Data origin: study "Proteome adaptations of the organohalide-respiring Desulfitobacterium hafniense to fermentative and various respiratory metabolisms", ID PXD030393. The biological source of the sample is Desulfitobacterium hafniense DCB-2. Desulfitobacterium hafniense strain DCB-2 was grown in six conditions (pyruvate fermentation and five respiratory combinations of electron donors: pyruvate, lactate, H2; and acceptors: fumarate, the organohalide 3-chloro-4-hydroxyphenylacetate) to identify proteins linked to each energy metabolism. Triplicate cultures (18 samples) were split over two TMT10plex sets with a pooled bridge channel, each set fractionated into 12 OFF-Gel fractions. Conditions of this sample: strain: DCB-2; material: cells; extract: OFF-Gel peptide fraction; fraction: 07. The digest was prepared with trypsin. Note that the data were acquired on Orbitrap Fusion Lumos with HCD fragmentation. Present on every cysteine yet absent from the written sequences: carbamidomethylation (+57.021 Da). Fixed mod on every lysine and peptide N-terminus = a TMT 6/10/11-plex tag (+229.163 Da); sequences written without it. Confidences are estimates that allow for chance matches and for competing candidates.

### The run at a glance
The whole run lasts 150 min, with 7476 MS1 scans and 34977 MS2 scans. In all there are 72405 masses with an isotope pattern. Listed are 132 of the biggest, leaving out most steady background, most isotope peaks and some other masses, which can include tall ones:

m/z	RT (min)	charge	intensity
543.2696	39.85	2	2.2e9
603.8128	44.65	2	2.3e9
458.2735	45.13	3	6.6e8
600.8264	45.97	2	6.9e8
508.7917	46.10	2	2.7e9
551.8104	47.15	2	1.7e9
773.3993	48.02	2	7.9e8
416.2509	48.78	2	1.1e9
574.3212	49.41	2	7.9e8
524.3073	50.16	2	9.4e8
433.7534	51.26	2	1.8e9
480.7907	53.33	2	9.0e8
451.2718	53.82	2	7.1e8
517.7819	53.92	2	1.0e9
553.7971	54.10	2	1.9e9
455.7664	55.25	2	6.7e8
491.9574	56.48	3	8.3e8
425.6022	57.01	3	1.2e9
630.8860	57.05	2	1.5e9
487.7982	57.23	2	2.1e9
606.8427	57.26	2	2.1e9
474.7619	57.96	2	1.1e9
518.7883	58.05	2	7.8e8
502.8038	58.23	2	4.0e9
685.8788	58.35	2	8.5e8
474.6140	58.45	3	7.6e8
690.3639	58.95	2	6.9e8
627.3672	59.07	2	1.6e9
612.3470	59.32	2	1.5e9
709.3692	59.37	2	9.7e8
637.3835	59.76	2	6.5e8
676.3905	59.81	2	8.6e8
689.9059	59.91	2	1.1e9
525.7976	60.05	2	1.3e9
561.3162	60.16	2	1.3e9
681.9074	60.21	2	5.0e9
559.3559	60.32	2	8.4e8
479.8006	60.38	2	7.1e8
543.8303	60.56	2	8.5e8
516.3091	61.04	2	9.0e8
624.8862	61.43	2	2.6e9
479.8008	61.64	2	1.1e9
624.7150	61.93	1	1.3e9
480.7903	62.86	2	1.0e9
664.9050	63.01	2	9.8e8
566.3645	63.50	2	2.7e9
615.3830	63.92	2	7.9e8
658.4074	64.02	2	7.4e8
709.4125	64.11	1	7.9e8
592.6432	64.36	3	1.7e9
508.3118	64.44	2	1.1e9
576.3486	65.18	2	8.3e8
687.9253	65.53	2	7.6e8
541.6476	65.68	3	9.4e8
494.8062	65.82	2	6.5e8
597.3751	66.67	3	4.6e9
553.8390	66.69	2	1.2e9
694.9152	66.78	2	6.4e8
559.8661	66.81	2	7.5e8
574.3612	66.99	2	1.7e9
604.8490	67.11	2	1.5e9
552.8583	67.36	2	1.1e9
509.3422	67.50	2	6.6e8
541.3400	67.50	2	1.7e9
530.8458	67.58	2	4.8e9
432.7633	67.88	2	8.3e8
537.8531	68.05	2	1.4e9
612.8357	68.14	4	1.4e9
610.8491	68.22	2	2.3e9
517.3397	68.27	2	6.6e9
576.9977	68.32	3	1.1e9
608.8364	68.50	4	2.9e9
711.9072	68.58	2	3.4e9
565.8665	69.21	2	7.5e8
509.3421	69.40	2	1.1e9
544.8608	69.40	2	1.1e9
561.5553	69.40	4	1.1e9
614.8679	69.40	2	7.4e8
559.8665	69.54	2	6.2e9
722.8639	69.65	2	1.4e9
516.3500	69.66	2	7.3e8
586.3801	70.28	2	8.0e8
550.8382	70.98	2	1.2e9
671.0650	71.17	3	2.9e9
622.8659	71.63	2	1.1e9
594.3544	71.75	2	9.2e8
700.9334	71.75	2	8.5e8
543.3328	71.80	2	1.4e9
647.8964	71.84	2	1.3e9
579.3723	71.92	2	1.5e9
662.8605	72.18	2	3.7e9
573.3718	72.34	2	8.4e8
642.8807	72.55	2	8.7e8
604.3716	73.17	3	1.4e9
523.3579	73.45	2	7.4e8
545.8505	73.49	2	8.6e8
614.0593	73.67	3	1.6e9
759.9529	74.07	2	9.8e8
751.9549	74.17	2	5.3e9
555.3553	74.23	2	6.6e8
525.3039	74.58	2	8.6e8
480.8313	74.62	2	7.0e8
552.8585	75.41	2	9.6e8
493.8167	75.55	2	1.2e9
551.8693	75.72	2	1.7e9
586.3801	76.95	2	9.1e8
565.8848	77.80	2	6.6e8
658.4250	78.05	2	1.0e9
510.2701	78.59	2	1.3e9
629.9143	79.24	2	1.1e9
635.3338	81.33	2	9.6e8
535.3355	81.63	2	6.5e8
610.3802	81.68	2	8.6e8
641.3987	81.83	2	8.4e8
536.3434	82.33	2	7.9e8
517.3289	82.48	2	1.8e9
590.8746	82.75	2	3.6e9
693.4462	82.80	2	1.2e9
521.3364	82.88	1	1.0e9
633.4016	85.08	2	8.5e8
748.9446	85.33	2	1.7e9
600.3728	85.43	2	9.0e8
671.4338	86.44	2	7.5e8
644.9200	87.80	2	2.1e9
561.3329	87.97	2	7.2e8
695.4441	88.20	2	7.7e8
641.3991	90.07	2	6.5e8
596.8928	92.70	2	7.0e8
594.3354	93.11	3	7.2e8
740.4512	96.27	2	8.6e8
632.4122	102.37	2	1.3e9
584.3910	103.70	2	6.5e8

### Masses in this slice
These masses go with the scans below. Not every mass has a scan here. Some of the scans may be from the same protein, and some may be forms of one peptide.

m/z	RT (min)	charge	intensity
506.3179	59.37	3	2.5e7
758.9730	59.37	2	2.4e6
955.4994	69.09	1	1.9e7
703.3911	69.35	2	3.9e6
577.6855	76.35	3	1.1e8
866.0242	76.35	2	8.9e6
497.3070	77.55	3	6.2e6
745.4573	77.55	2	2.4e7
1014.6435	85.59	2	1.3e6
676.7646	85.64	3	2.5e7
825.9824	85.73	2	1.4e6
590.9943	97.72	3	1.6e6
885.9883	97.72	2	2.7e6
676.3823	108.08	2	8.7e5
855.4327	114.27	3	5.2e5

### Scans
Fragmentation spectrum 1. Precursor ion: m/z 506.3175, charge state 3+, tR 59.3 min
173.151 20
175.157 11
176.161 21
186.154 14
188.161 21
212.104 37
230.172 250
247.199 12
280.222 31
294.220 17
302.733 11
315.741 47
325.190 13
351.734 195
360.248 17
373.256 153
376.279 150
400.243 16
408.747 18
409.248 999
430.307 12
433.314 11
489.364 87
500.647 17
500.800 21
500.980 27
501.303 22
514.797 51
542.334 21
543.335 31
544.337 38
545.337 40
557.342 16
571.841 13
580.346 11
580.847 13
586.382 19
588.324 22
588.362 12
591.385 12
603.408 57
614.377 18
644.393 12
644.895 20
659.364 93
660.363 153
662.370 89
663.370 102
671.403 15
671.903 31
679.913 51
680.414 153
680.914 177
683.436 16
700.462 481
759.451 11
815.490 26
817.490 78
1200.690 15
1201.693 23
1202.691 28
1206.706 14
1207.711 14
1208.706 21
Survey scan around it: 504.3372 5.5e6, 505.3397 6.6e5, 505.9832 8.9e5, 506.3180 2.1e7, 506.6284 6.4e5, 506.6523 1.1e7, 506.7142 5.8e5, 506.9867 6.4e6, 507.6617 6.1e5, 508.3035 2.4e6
Assigned peaks:
| m/z | ion |
|---|---|
| 409.25 | b3++ |
| 700.46 | y4 |
| 230.17 | intact tag |
| 351.73 | b2++ |
| 376.28 | y1 |
| 489.36 | y2 |
| 817.49 | b3 |
| 603.41 | y3 |
| 514.80 | b5++ |
| 212.10 | internal-PN |
| 500.98 | precursor-NH3+++ iso1 |
| 815.49 | y5 |
| 586.38 | y3-NH3 |
| 500.65 | precursor-NH3+++ |
| 294.22 | b1++ |
| 400.24 | b3-H2O++ |
| 683.44 | y4-NH3 |
| 325.19 | internal-PNL |
Best match: KDDPNLK
Confidence: 99%
Competing matches: nothing close

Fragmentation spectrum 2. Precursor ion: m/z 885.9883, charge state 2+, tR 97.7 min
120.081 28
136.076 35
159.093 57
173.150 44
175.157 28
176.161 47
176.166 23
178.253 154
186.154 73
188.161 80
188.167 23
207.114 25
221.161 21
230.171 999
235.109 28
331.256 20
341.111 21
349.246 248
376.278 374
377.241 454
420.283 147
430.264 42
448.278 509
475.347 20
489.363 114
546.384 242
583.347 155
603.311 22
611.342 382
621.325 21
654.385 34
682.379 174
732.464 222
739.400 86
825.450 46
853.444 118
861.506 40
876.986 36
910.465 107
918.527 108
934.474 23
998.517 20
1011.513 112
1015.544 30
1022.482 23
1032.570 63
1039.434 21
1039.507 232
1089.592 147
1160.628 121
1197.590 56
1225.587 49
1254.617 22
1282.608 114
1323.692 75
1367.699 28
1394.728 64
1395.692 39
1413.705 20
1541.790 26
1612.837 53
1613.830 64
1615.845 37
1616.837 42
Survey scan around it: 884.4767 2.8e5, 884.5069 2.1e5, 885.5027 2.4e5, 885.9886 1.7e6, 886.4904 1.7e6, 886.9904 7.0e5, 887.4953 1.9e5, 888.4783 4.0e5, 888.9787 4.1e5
Assigned peaks:
| m/z | ion |
|---|---|
| 230.17 | intact tag |
| 448.28 | b2 |
| 377.24 | b1 |
| 611.34 | b3 |
| 376.28 | y1 |
| 349.25 | a1 |
| 546.38 | y3 |
| 1039.51 | b8 |
| 732.46 | y4 |
| 682.38 | b4 |
| 583.35 | a3 |
| 1089.59 | y8 |
| 420.28 | a2 |
| 1160.63 | y9 |
| 853.44 | b6 |
| 489.36 | y2 |
| 1282.61 | b10 |
| 1011.51 | a8 |
| 918.53 | y6 |
| 910.47 | b7 |
| 739.40 | b5 |
| 1323.69 | y10 |
| 1394.73 | y11 |
| 1032.57 | y7 |
| 159.09 | imm W |
| 1197.59 | a9 |
| 1225.59 | b9 |
| 825.45 | a6 |
| 430.26 | b2-H2O |
| 861.51 | y5 |
| 1395.69 | b11 |
| 876.99 | precursor-H2O++ |
| 136.08 | imm Y |
| 654.39 | a4 |
| 1015.54 | y7-NH3 |
| 235.11 | internal-AY |
| 1367.70 | a11 |
| 120.08 | imm F |
| 207.11 | internal-AY-CO |
| 1022.48 | b8-NH3 |
| 1254.62 | a10 |
Best match: FAYAGNGEWGLK
Confidence: 99%
Competing matches: nothing close

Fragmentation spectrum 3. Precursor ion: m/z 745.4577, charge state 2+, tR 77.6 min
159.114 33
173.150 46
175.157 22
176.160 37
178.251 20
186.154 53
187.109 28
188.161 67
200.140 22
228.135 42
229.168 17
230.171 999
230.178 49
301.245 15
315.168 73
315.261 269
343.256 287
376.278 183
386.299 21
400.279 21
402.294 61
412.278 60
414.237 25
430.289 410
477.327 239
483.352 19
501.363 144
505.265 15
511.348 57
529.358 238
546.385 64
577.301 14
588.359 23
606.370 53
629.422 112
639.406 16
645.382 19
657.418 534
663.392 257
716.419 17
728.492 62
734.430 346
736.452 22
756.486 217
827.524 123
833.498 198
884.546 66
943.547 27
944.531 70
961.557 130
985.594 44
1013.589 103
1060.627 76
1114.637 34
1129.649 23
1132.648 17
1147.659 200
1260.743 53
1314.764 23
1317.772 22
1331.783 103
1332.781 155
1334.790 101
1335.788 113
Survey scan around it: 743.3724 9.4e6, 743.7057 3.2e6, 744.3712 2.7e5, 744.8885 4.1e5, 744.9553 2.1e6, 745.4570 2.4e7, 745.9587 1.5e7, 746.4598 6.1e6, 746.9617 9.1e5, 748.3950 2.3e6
Assigned peaks:
| m/z | ion |
|---|---|
| 230.17 | intact tag |
| 657.42 | b4 |
| 430.29 | b2 |
| 734.43 | y5 |
| 343.26 | b1 |
| 315.26 | a1 |
| 663.39 | y4 |
| 477.33 | y2 |
| 529.36 | b3 |
| 756.49 | b5 |
| 1147.66 | y9 |
| 833.50 | y6 |
| 376.28 | y1 |
| 501.36 | a3 |
| 961.56 | y7 |
| 827.52 | b6 |
| 629.42 | a4 |
| 1013.59 | b8 |
| 1060.63 | y8 |
| 315.17 | internal-SVQ |
| 944.53 | y7-NH3 |
| 884.55 | b7 |
| 728.49 | a5 |
| 402.29 | a2 |
| 412.28 | b2-H2O |
| 511.35 | b3-H2O |
| 606.37 | y3 |
| 985.59 | a8 |
| 228.14 | internal-VQ |
| 1114.64 | b9 |
| 159.11 | internal-SV-CO |
| 187.11 | internal-SV |
| 943.55 | y7-H2O |
| 414.24 | internal-SVQV |
| 588.36 | y3-H2O |
| 1129.65 | y9-H2O |
| 200.14 | internal-VQ-CO |
| 736.45 | precursor-H2O++ |
| 645.38 | y4-H2O |
| 716.42 | y5-H2O |
| 639.41 | b4-H2O |
Best match: ISVQVAGETK
Confidence: 99%
Competing matches: nothing close

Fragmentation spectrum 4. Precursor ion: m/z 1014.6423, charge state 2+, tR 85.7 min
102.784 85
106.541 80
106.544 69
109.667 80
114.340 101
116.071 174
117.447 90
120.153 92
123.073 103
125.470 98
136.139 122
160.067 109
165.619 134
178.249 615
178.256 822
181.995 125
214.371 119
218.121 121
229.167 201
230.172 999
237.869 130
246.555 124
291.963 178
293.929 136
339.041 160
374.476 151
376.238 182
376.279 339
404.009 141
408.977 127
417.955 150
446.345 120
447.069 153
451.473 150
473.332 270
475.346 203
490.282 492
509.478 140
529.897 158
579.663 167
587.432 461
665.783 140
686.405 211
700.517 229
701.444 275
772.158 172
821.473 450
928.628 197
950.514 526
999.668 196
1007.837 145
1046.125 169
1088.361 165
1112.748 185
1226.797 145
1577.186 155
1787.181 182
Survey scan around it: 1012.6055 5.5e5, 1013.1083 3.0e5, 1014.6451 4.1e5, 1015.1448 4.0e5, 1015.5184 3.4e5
Assigned peaks:
| m/z | ion |
|---|---|
| 230.17 | intact tag |
| 587.43 | b1 |
| 376.28 | y1 |
| 701.44 | y4 |
| 700.52 | b2 |
| 475.35 | y2 |
| 928.63 | b4 |
| 999.67 | b5 |
| 1112.75 | b6 |
| 1226.80 | b7 |
Best match: KLVEALNTPEVK
Confidence: 99%
Competing matches: nothing close

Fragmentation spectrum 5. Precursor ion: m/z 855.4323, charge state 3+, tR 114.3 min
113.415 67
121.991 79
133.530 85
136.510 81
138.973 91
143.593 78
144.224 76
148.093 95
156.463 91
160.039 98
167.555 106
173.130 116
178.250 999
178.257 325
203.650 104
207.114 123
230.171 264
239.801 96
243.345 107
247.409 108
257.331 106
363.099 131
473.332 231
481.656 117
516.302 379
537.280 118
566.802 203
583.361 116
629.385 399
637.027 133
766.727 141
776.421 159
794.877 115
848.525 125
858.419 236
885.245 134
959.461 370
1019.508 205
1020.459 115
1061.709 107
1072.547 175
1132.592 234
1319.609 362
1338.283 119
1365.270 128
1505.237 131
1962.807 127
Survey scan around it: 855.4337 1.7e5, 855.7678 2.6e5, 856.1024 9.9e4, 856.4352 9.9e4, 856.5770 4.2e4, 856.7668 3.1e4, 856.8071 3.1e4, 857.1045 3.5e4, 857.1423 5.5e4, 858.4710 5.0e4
Assigned peaks:
| m/z | ion |
|---|---|
| 629.39 | b4 |
| 516.30 | b3 |
| 959.46 | y9 |
| 1319.61 | y12 |
| 230.17 | intact tag |
| 858.42 | y8 |
| 1132.59 | b8 |
| 1019.51 | b7 |
| 1072.55 | y10 |
| 776.42 | b5 |
| 537.28 | y5 |
Best match: TGQIM(ox)ENLLCSITSAYGAAYR
Confidence: 99%
Competing matches: nothing close

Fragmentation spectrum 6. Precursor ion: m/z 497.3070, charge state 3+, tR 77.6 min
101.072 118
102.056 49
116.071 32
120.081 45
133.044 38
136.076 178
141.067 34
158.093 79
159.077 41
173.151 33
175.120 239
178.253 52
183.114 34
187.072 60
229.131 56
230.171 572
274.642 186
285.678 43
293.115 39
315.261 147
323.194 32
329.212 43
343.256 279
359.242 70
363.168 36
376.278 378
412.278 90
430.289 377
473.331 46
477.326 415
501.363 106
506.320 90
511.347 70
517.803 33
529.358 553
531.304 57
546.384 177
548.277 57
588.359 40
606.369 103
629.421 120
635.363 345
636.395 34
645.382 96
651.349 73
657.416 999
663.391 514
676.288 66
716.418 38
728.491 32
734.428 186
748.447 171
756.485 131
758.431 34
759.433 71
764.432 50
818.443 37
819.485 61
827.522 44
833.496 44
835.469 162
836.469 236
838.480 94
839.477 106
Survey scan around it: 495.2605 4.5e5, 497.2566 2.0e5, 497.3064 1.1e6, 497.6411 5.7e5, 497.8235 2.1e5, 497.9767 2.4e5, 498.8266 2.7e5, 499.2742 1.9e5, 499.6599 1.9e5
The same neutral mass as scan 3, in a different charge state and at about the same time. Recurring here: that scan's b5, b6, y1, y2, y3, y4, y5 and y6.
Assigned peaks:
| m/z | ion |
|---|---|
| 657.42 | b4 |
| 230.17 | intact tag |
| 529.36 | b3 |
| 663.39 | y4 |
| 477.33 | y2 |
| 376.28 | y1 |
| 430.29 | b2 |
| 343.26 | b1 |
| 734.43 | y5 |
| 315.26 | a1 |
| 756.49 | b5 |
| 629.42 | a4 |
| 101.07 | imm Q |
| 501.36 | a3 |
| 606.37 | y3 |
| 645.38 | y4-H2O |
| 412.28 | b2-H2O |
| 511.35 | b3-H2O |
| 187.07 | internal-GE |
| 102.06 | imm E |
| 827.52 | b6 |
| 833.50 | y6 |
| 159.08 | internal-GE-CO |
| 588.36 | y3-H2O |
| 716.42 | y5-H2O |
| 728.49 | a5 |
| 323.19 | y4-H2O++ |
Best match: ISVQVAGETK
Confidence: 99%
Competing matches: nothing close

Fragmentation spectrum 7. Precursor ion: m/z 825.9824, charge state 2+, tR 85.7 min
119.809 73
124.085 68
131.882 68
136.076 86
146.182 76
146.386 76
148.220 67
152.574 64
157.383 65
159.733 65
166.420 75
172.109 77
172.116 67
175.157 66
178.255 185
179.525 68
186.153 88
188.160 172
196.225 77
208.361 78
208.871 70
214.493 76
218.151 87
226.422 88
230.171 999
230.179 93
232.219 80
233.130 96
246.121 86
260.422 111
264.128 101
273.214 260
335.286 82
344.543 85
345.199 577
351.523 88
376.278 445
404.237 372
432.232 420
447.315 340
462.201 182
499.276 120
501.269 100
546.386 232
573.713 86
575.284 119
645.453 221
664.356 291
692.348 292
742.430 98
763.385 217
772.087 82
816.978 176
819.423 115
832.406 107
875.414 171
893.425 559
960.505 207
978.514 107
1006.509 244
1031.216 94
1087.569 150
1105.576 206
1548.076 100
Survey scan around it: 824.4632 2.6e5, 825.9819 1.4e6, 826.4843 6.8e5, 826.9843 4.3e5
Assigned peaks: no assignments
Best match: unknown

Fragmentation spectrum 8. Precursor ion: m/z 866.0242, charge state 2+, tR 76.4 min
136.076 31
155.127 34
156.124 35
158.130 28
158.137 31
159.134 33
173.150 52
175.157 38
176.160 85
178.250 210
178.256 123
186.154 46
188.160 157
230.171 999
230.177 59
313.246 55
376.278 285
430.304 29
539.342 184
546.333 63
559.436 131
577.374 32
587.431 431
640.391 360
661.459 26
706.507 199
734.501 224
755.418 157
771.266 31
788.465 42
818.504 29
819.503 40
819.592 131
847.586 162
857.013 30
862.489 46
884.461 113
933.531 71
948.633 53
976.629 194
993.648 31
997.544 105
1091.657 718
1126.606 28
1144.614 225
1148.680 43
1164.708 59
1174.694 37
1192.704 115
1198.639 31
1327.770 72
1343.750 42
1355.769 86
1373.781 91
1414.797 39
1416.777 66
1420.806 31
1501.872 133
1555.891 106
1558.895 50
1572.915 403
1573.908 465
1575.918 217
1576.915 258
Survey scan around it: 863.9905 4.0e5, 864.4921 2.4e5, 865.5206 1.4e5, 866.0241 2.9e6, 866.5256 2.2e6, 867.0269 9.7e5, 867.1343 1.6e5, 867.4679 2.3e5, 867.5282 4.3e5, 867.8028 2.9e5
Assigned peaks:
| m/z | ion |
|---|---|
| 230.17 | intact tag |
| 1091.66 | b5 |
| 587.43 | b1 |
| 640.39 | y3 |
| 376.28 | y1 |
| 1144.61 | y7 |
| 734.50 | b2 |
| 706.51 | a2 |
| 976.63 | b4 |
| 539.34 | y2 |
| 847.59 | b3 |
| 755.42 | y4 |
| 819.59 | a3 |
| 559.44 | a1 |
| 1192.70 | b6 |
| 884.46 | y5 |
| 997.54 | y6 |
| 1355.77 | b7 |
| 1327.77 | a7 |
| 546.33 | b5++ |
| 1164.71 | a6 |
| 948.63 | a4 |
| 1174.69 | b6-H2O |
| 136.08 | imm Y |
| 857.01 | precursor-H2O++ |
| 1126.61 | y7-H2O |
Best match: KFIEDTYK
Confidence: 99%
Competing matches: nothing close

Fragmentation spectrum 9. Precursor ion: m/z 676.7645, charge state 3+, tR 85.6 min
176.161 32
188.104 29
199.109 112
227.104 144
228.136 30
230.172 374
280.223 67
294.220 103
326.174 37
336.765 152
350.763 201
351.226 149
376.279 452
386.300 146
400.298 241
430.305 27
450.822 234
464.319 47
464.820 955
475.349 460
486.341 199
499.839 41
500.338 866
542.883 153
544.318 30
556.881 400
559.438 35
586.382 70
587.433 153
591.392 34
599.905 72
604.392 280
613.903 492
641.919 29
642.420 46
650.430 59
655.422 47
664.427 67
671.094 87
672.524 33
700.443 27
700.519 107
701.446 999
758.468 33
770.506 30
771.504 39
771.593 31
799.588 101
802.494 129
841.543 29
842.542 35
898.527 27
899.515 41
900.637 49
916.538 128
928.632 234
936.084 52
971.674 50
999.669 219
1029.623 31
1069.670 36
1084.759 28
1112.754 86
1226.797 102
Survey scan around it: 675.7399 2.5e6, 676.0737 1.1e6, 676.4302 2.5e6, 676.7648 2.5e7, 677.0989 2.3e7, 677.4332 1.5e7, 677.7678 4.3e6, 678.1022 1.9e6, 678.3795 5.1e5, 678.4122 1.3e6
Same neutral mass as scan 4, in a different charge state and at about the same time. Shared peaks include that scan's b2, b4, b5, b6, b7, y1, y2 and y4.
Assigned peaks:
| m/z | ion |
|---|---|
| 701.45 | y4 |
| 464.82 | b4++ |
| 500.34 | b5++ |
| 613.90 | b7++ |
| 475.35 | y2 |
| 376.28 | y1 |
| 556.88 | b6++ |
| 230.17 | intact tag |
| 604.39 | y3 |
| 400.30 | b3++ |
| 928.63 | b4 |
| 999.67 | b5 |
| 350.76 | b2++ |
| 587.43 | b1 |
| 351.23 | y4++ |
| 227.10 | internal-PE |
| 802.49 | y5 |
| 916.54 | y6 |
| 199.11 | internal-TP |
| 700.52 | b2 |
| 294.22 | b1++ |
| 1226.80 | b7 |
| 799.59 | b3 |
| 671.09 | precursor-NH3+++ |
| 1112.75 | b6 |
| 586.38 | y3-H2O |
| 664.43 | b8++ |
| 971.67 | a5 |
| 900.64 | a4 |
| 655.42 | b8-H2O++ |
| 899.52 | y6-NH3 |
| 326.17 | internal-PEV |
| 559.44 | a1 |
| 672.52 | a2 |
| 771.59 | a3 |
| 1029.62 | y7 |
| 228.14 | internal-LN |
| 1084.76 | a6 |
| 898.53 | y6-H2O |
Best match: KLVEALNTPEVK
Confidence: 99%
Competing matches: nothing close

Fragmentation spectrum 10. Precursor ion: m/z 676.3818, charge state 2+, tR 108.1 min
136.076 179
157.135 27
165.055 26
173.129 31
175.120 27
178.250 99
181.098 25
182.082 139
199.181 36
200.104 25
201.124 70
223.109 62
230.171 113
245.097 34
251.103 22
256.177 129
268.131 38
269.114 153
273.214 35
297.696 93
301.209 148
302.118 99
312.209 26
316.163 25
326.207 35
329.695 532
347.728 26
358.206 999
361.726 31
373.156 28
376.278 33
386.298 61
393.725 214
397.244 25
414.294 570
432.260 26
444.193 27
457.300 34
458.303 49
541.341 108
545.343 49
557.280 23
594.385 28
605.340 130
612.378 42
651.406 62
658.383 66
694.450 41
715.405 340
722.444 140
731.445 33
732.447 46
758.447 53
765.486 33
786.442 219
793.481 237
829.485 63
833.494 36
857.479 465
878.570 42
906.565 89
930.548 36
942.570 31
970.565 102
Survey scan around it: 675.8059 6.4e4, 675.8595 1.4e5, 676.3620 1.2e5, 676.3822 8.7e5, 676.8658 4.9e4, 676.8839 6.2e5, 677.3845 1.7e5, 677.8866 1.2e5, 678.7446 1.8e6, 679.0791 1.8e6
Assigned peaks:
| m/z | ion |
|---|---|
| 414.29 | b2 |
| 857.48 | b7 |
| 715.41 | b5 |
| 793.48 | b7-CH4SO |
| 786.44 | b6 |
| 136.08 | imm Y |
| 269.11 | y2 |
| 301.21 | b1 |
| 722.44 | b6-CH4SO |
| 182.08 | y1 |
| 230.17 | intact tag |
| 970.57 | b8 |
| 302.12 | internal-PM(ox)G |
| 906.57 | b8-CH4SO |
| 658.38 | b4 |
| 829.49 | a7 |
| 651.41 | b5-CH4SO |
| 386.30 | a2 |
| 758.45 | a6 |
| 273.21 | a1 |
| 942.57 | a8 |
| 373.16 | internal-PM(ox)GA |
| 594.39 | b4-CH4SO |
| 444.19 | internal-PM(ox)GAA |
| 200.10 | internal-GAA |
| 557.28 | internal-PM(ox)GAAL |
| 251.10 | y2-H2O |
Best match: ALPM(ox)GAALLSY
Confidence: 95%
Competing matches: nothing close

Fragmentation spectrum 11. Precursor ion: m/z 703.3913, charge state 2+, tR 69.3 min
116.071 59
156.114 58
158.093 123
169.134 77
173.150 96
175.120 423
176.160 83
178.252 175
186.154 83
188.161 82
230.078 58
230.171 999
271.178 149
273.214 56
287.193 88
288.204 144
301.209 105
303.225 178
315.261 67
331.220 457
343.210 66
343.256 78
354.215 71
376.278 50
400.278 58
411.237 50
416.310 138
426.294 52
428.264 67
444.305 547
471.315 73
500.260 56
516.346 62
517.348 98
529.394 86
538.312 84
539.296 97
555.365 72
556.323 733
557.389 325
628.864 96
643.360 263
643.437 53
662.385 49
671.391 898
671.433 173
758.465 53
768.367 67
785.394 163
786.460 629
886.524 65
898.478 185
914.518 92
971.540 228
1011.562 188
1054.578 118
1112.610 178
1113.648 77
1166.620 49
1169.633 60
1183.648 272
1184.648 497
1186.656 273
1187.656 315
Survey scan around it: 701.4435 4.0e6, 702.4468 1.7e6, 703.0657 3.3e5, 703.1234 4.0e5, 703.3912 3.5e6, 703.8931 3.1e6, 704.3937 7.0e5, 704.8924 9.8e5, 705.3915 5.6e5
Assigned peaks:
| m/z | ion |
|---|---|
| 230.17 | intact tag |
| 671.39 | precursor-CH4SO++ |
| 556.32 | y5-CH4SO |
| 786.46 | b5 |
| 444.31 | b2 |
| 331.22 | b1 |
| 175.12 | y1 |
| 557.39 | b3 |
| 971.54 | b7 |
| 1011.56 | y9-CH4SO |
| 898.48 | y8-CH4SO |
| 303.23 | a1 |
| 671.43 | b4 |
| 785.39 | y7-CH4SO |
| 271.18 | y2-NH3 |
| 288.20 | y2 |
| 416.31 | a2 |
| 158.09 | y1-NH3 |
| 1054.58 | b8-CH4SO |
| 914.52 | b6 |
| 529.39 | a3 |
| 428.26 | y4-CH4SO |
| 886.52 | a6 |
| 643.44 | a4 |
| 758.47 | a5 |
| 426.29 | b2-H2O |
Best match: TLINDQGM(ox)IR
Confidence: 99%
Competing matches: nothing close

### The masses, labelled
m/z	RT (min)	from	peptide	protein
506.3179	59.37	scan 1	KDDPNLK	Lipoprotein (B8FP12)
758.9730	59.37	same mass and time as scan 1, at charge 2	KDDPNLK	Lipoprotein (B8FP12)
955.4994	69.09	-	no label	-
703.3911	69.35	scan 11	TLINDQGM(ox)IR	Amidohydrolase (B8FUG1)
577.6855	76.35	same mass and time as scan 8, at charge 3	KFIEDTYK	Lipoprotein (B8FP12)
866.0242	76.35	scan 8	KFIEDTYK	Lipoprotein (B8FP12)
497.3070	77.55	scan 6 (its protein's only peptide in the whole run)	ISVQVAGETK	rplY (rests on one peptide)
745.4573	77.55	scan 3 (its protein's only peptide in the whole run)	ISVQVAGETK	rplY (rests on one peptide)
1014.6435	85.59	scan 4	KLVEALNTPEVK	Lipoprotein (B8FP12)
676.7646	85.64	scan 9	KLVEALNTPEVK	Lipoprotein (B8FP12)
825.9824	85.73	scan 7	no label	-
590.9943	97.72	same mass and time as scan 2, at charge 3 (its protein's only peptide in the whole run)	FAYAGNGEWGLK	RNAP delta factor (B8FZ88) (rests on one peptide)
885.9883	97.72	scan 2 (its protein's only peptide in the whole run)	FAYAGNGEWGLK	RNAP delta factor (B8FZ88) (rests on one peptide)
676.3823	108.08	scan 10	ALPM(ox)GAALLSY	Amidohydrolase (B8FUG1)
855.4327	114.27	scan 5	TGQIM(ox)ENLLCSITSAYGAAYR	Amidohydrolase (B8FUG1)

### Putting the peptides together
- Scans 1, 4, 8 and 9: 3 peptides of Lipoprotein (Dhaf_1485, B8FP12). These scans cover residues 248-274 of its 281 residues.
- Scans 5, 10 and 11: 3 peptides of Amidohydrolase (Dhaf_4224, B8FUG1). These scans cover residues 272-292, 301-310 and 374-384 of its 391 residues.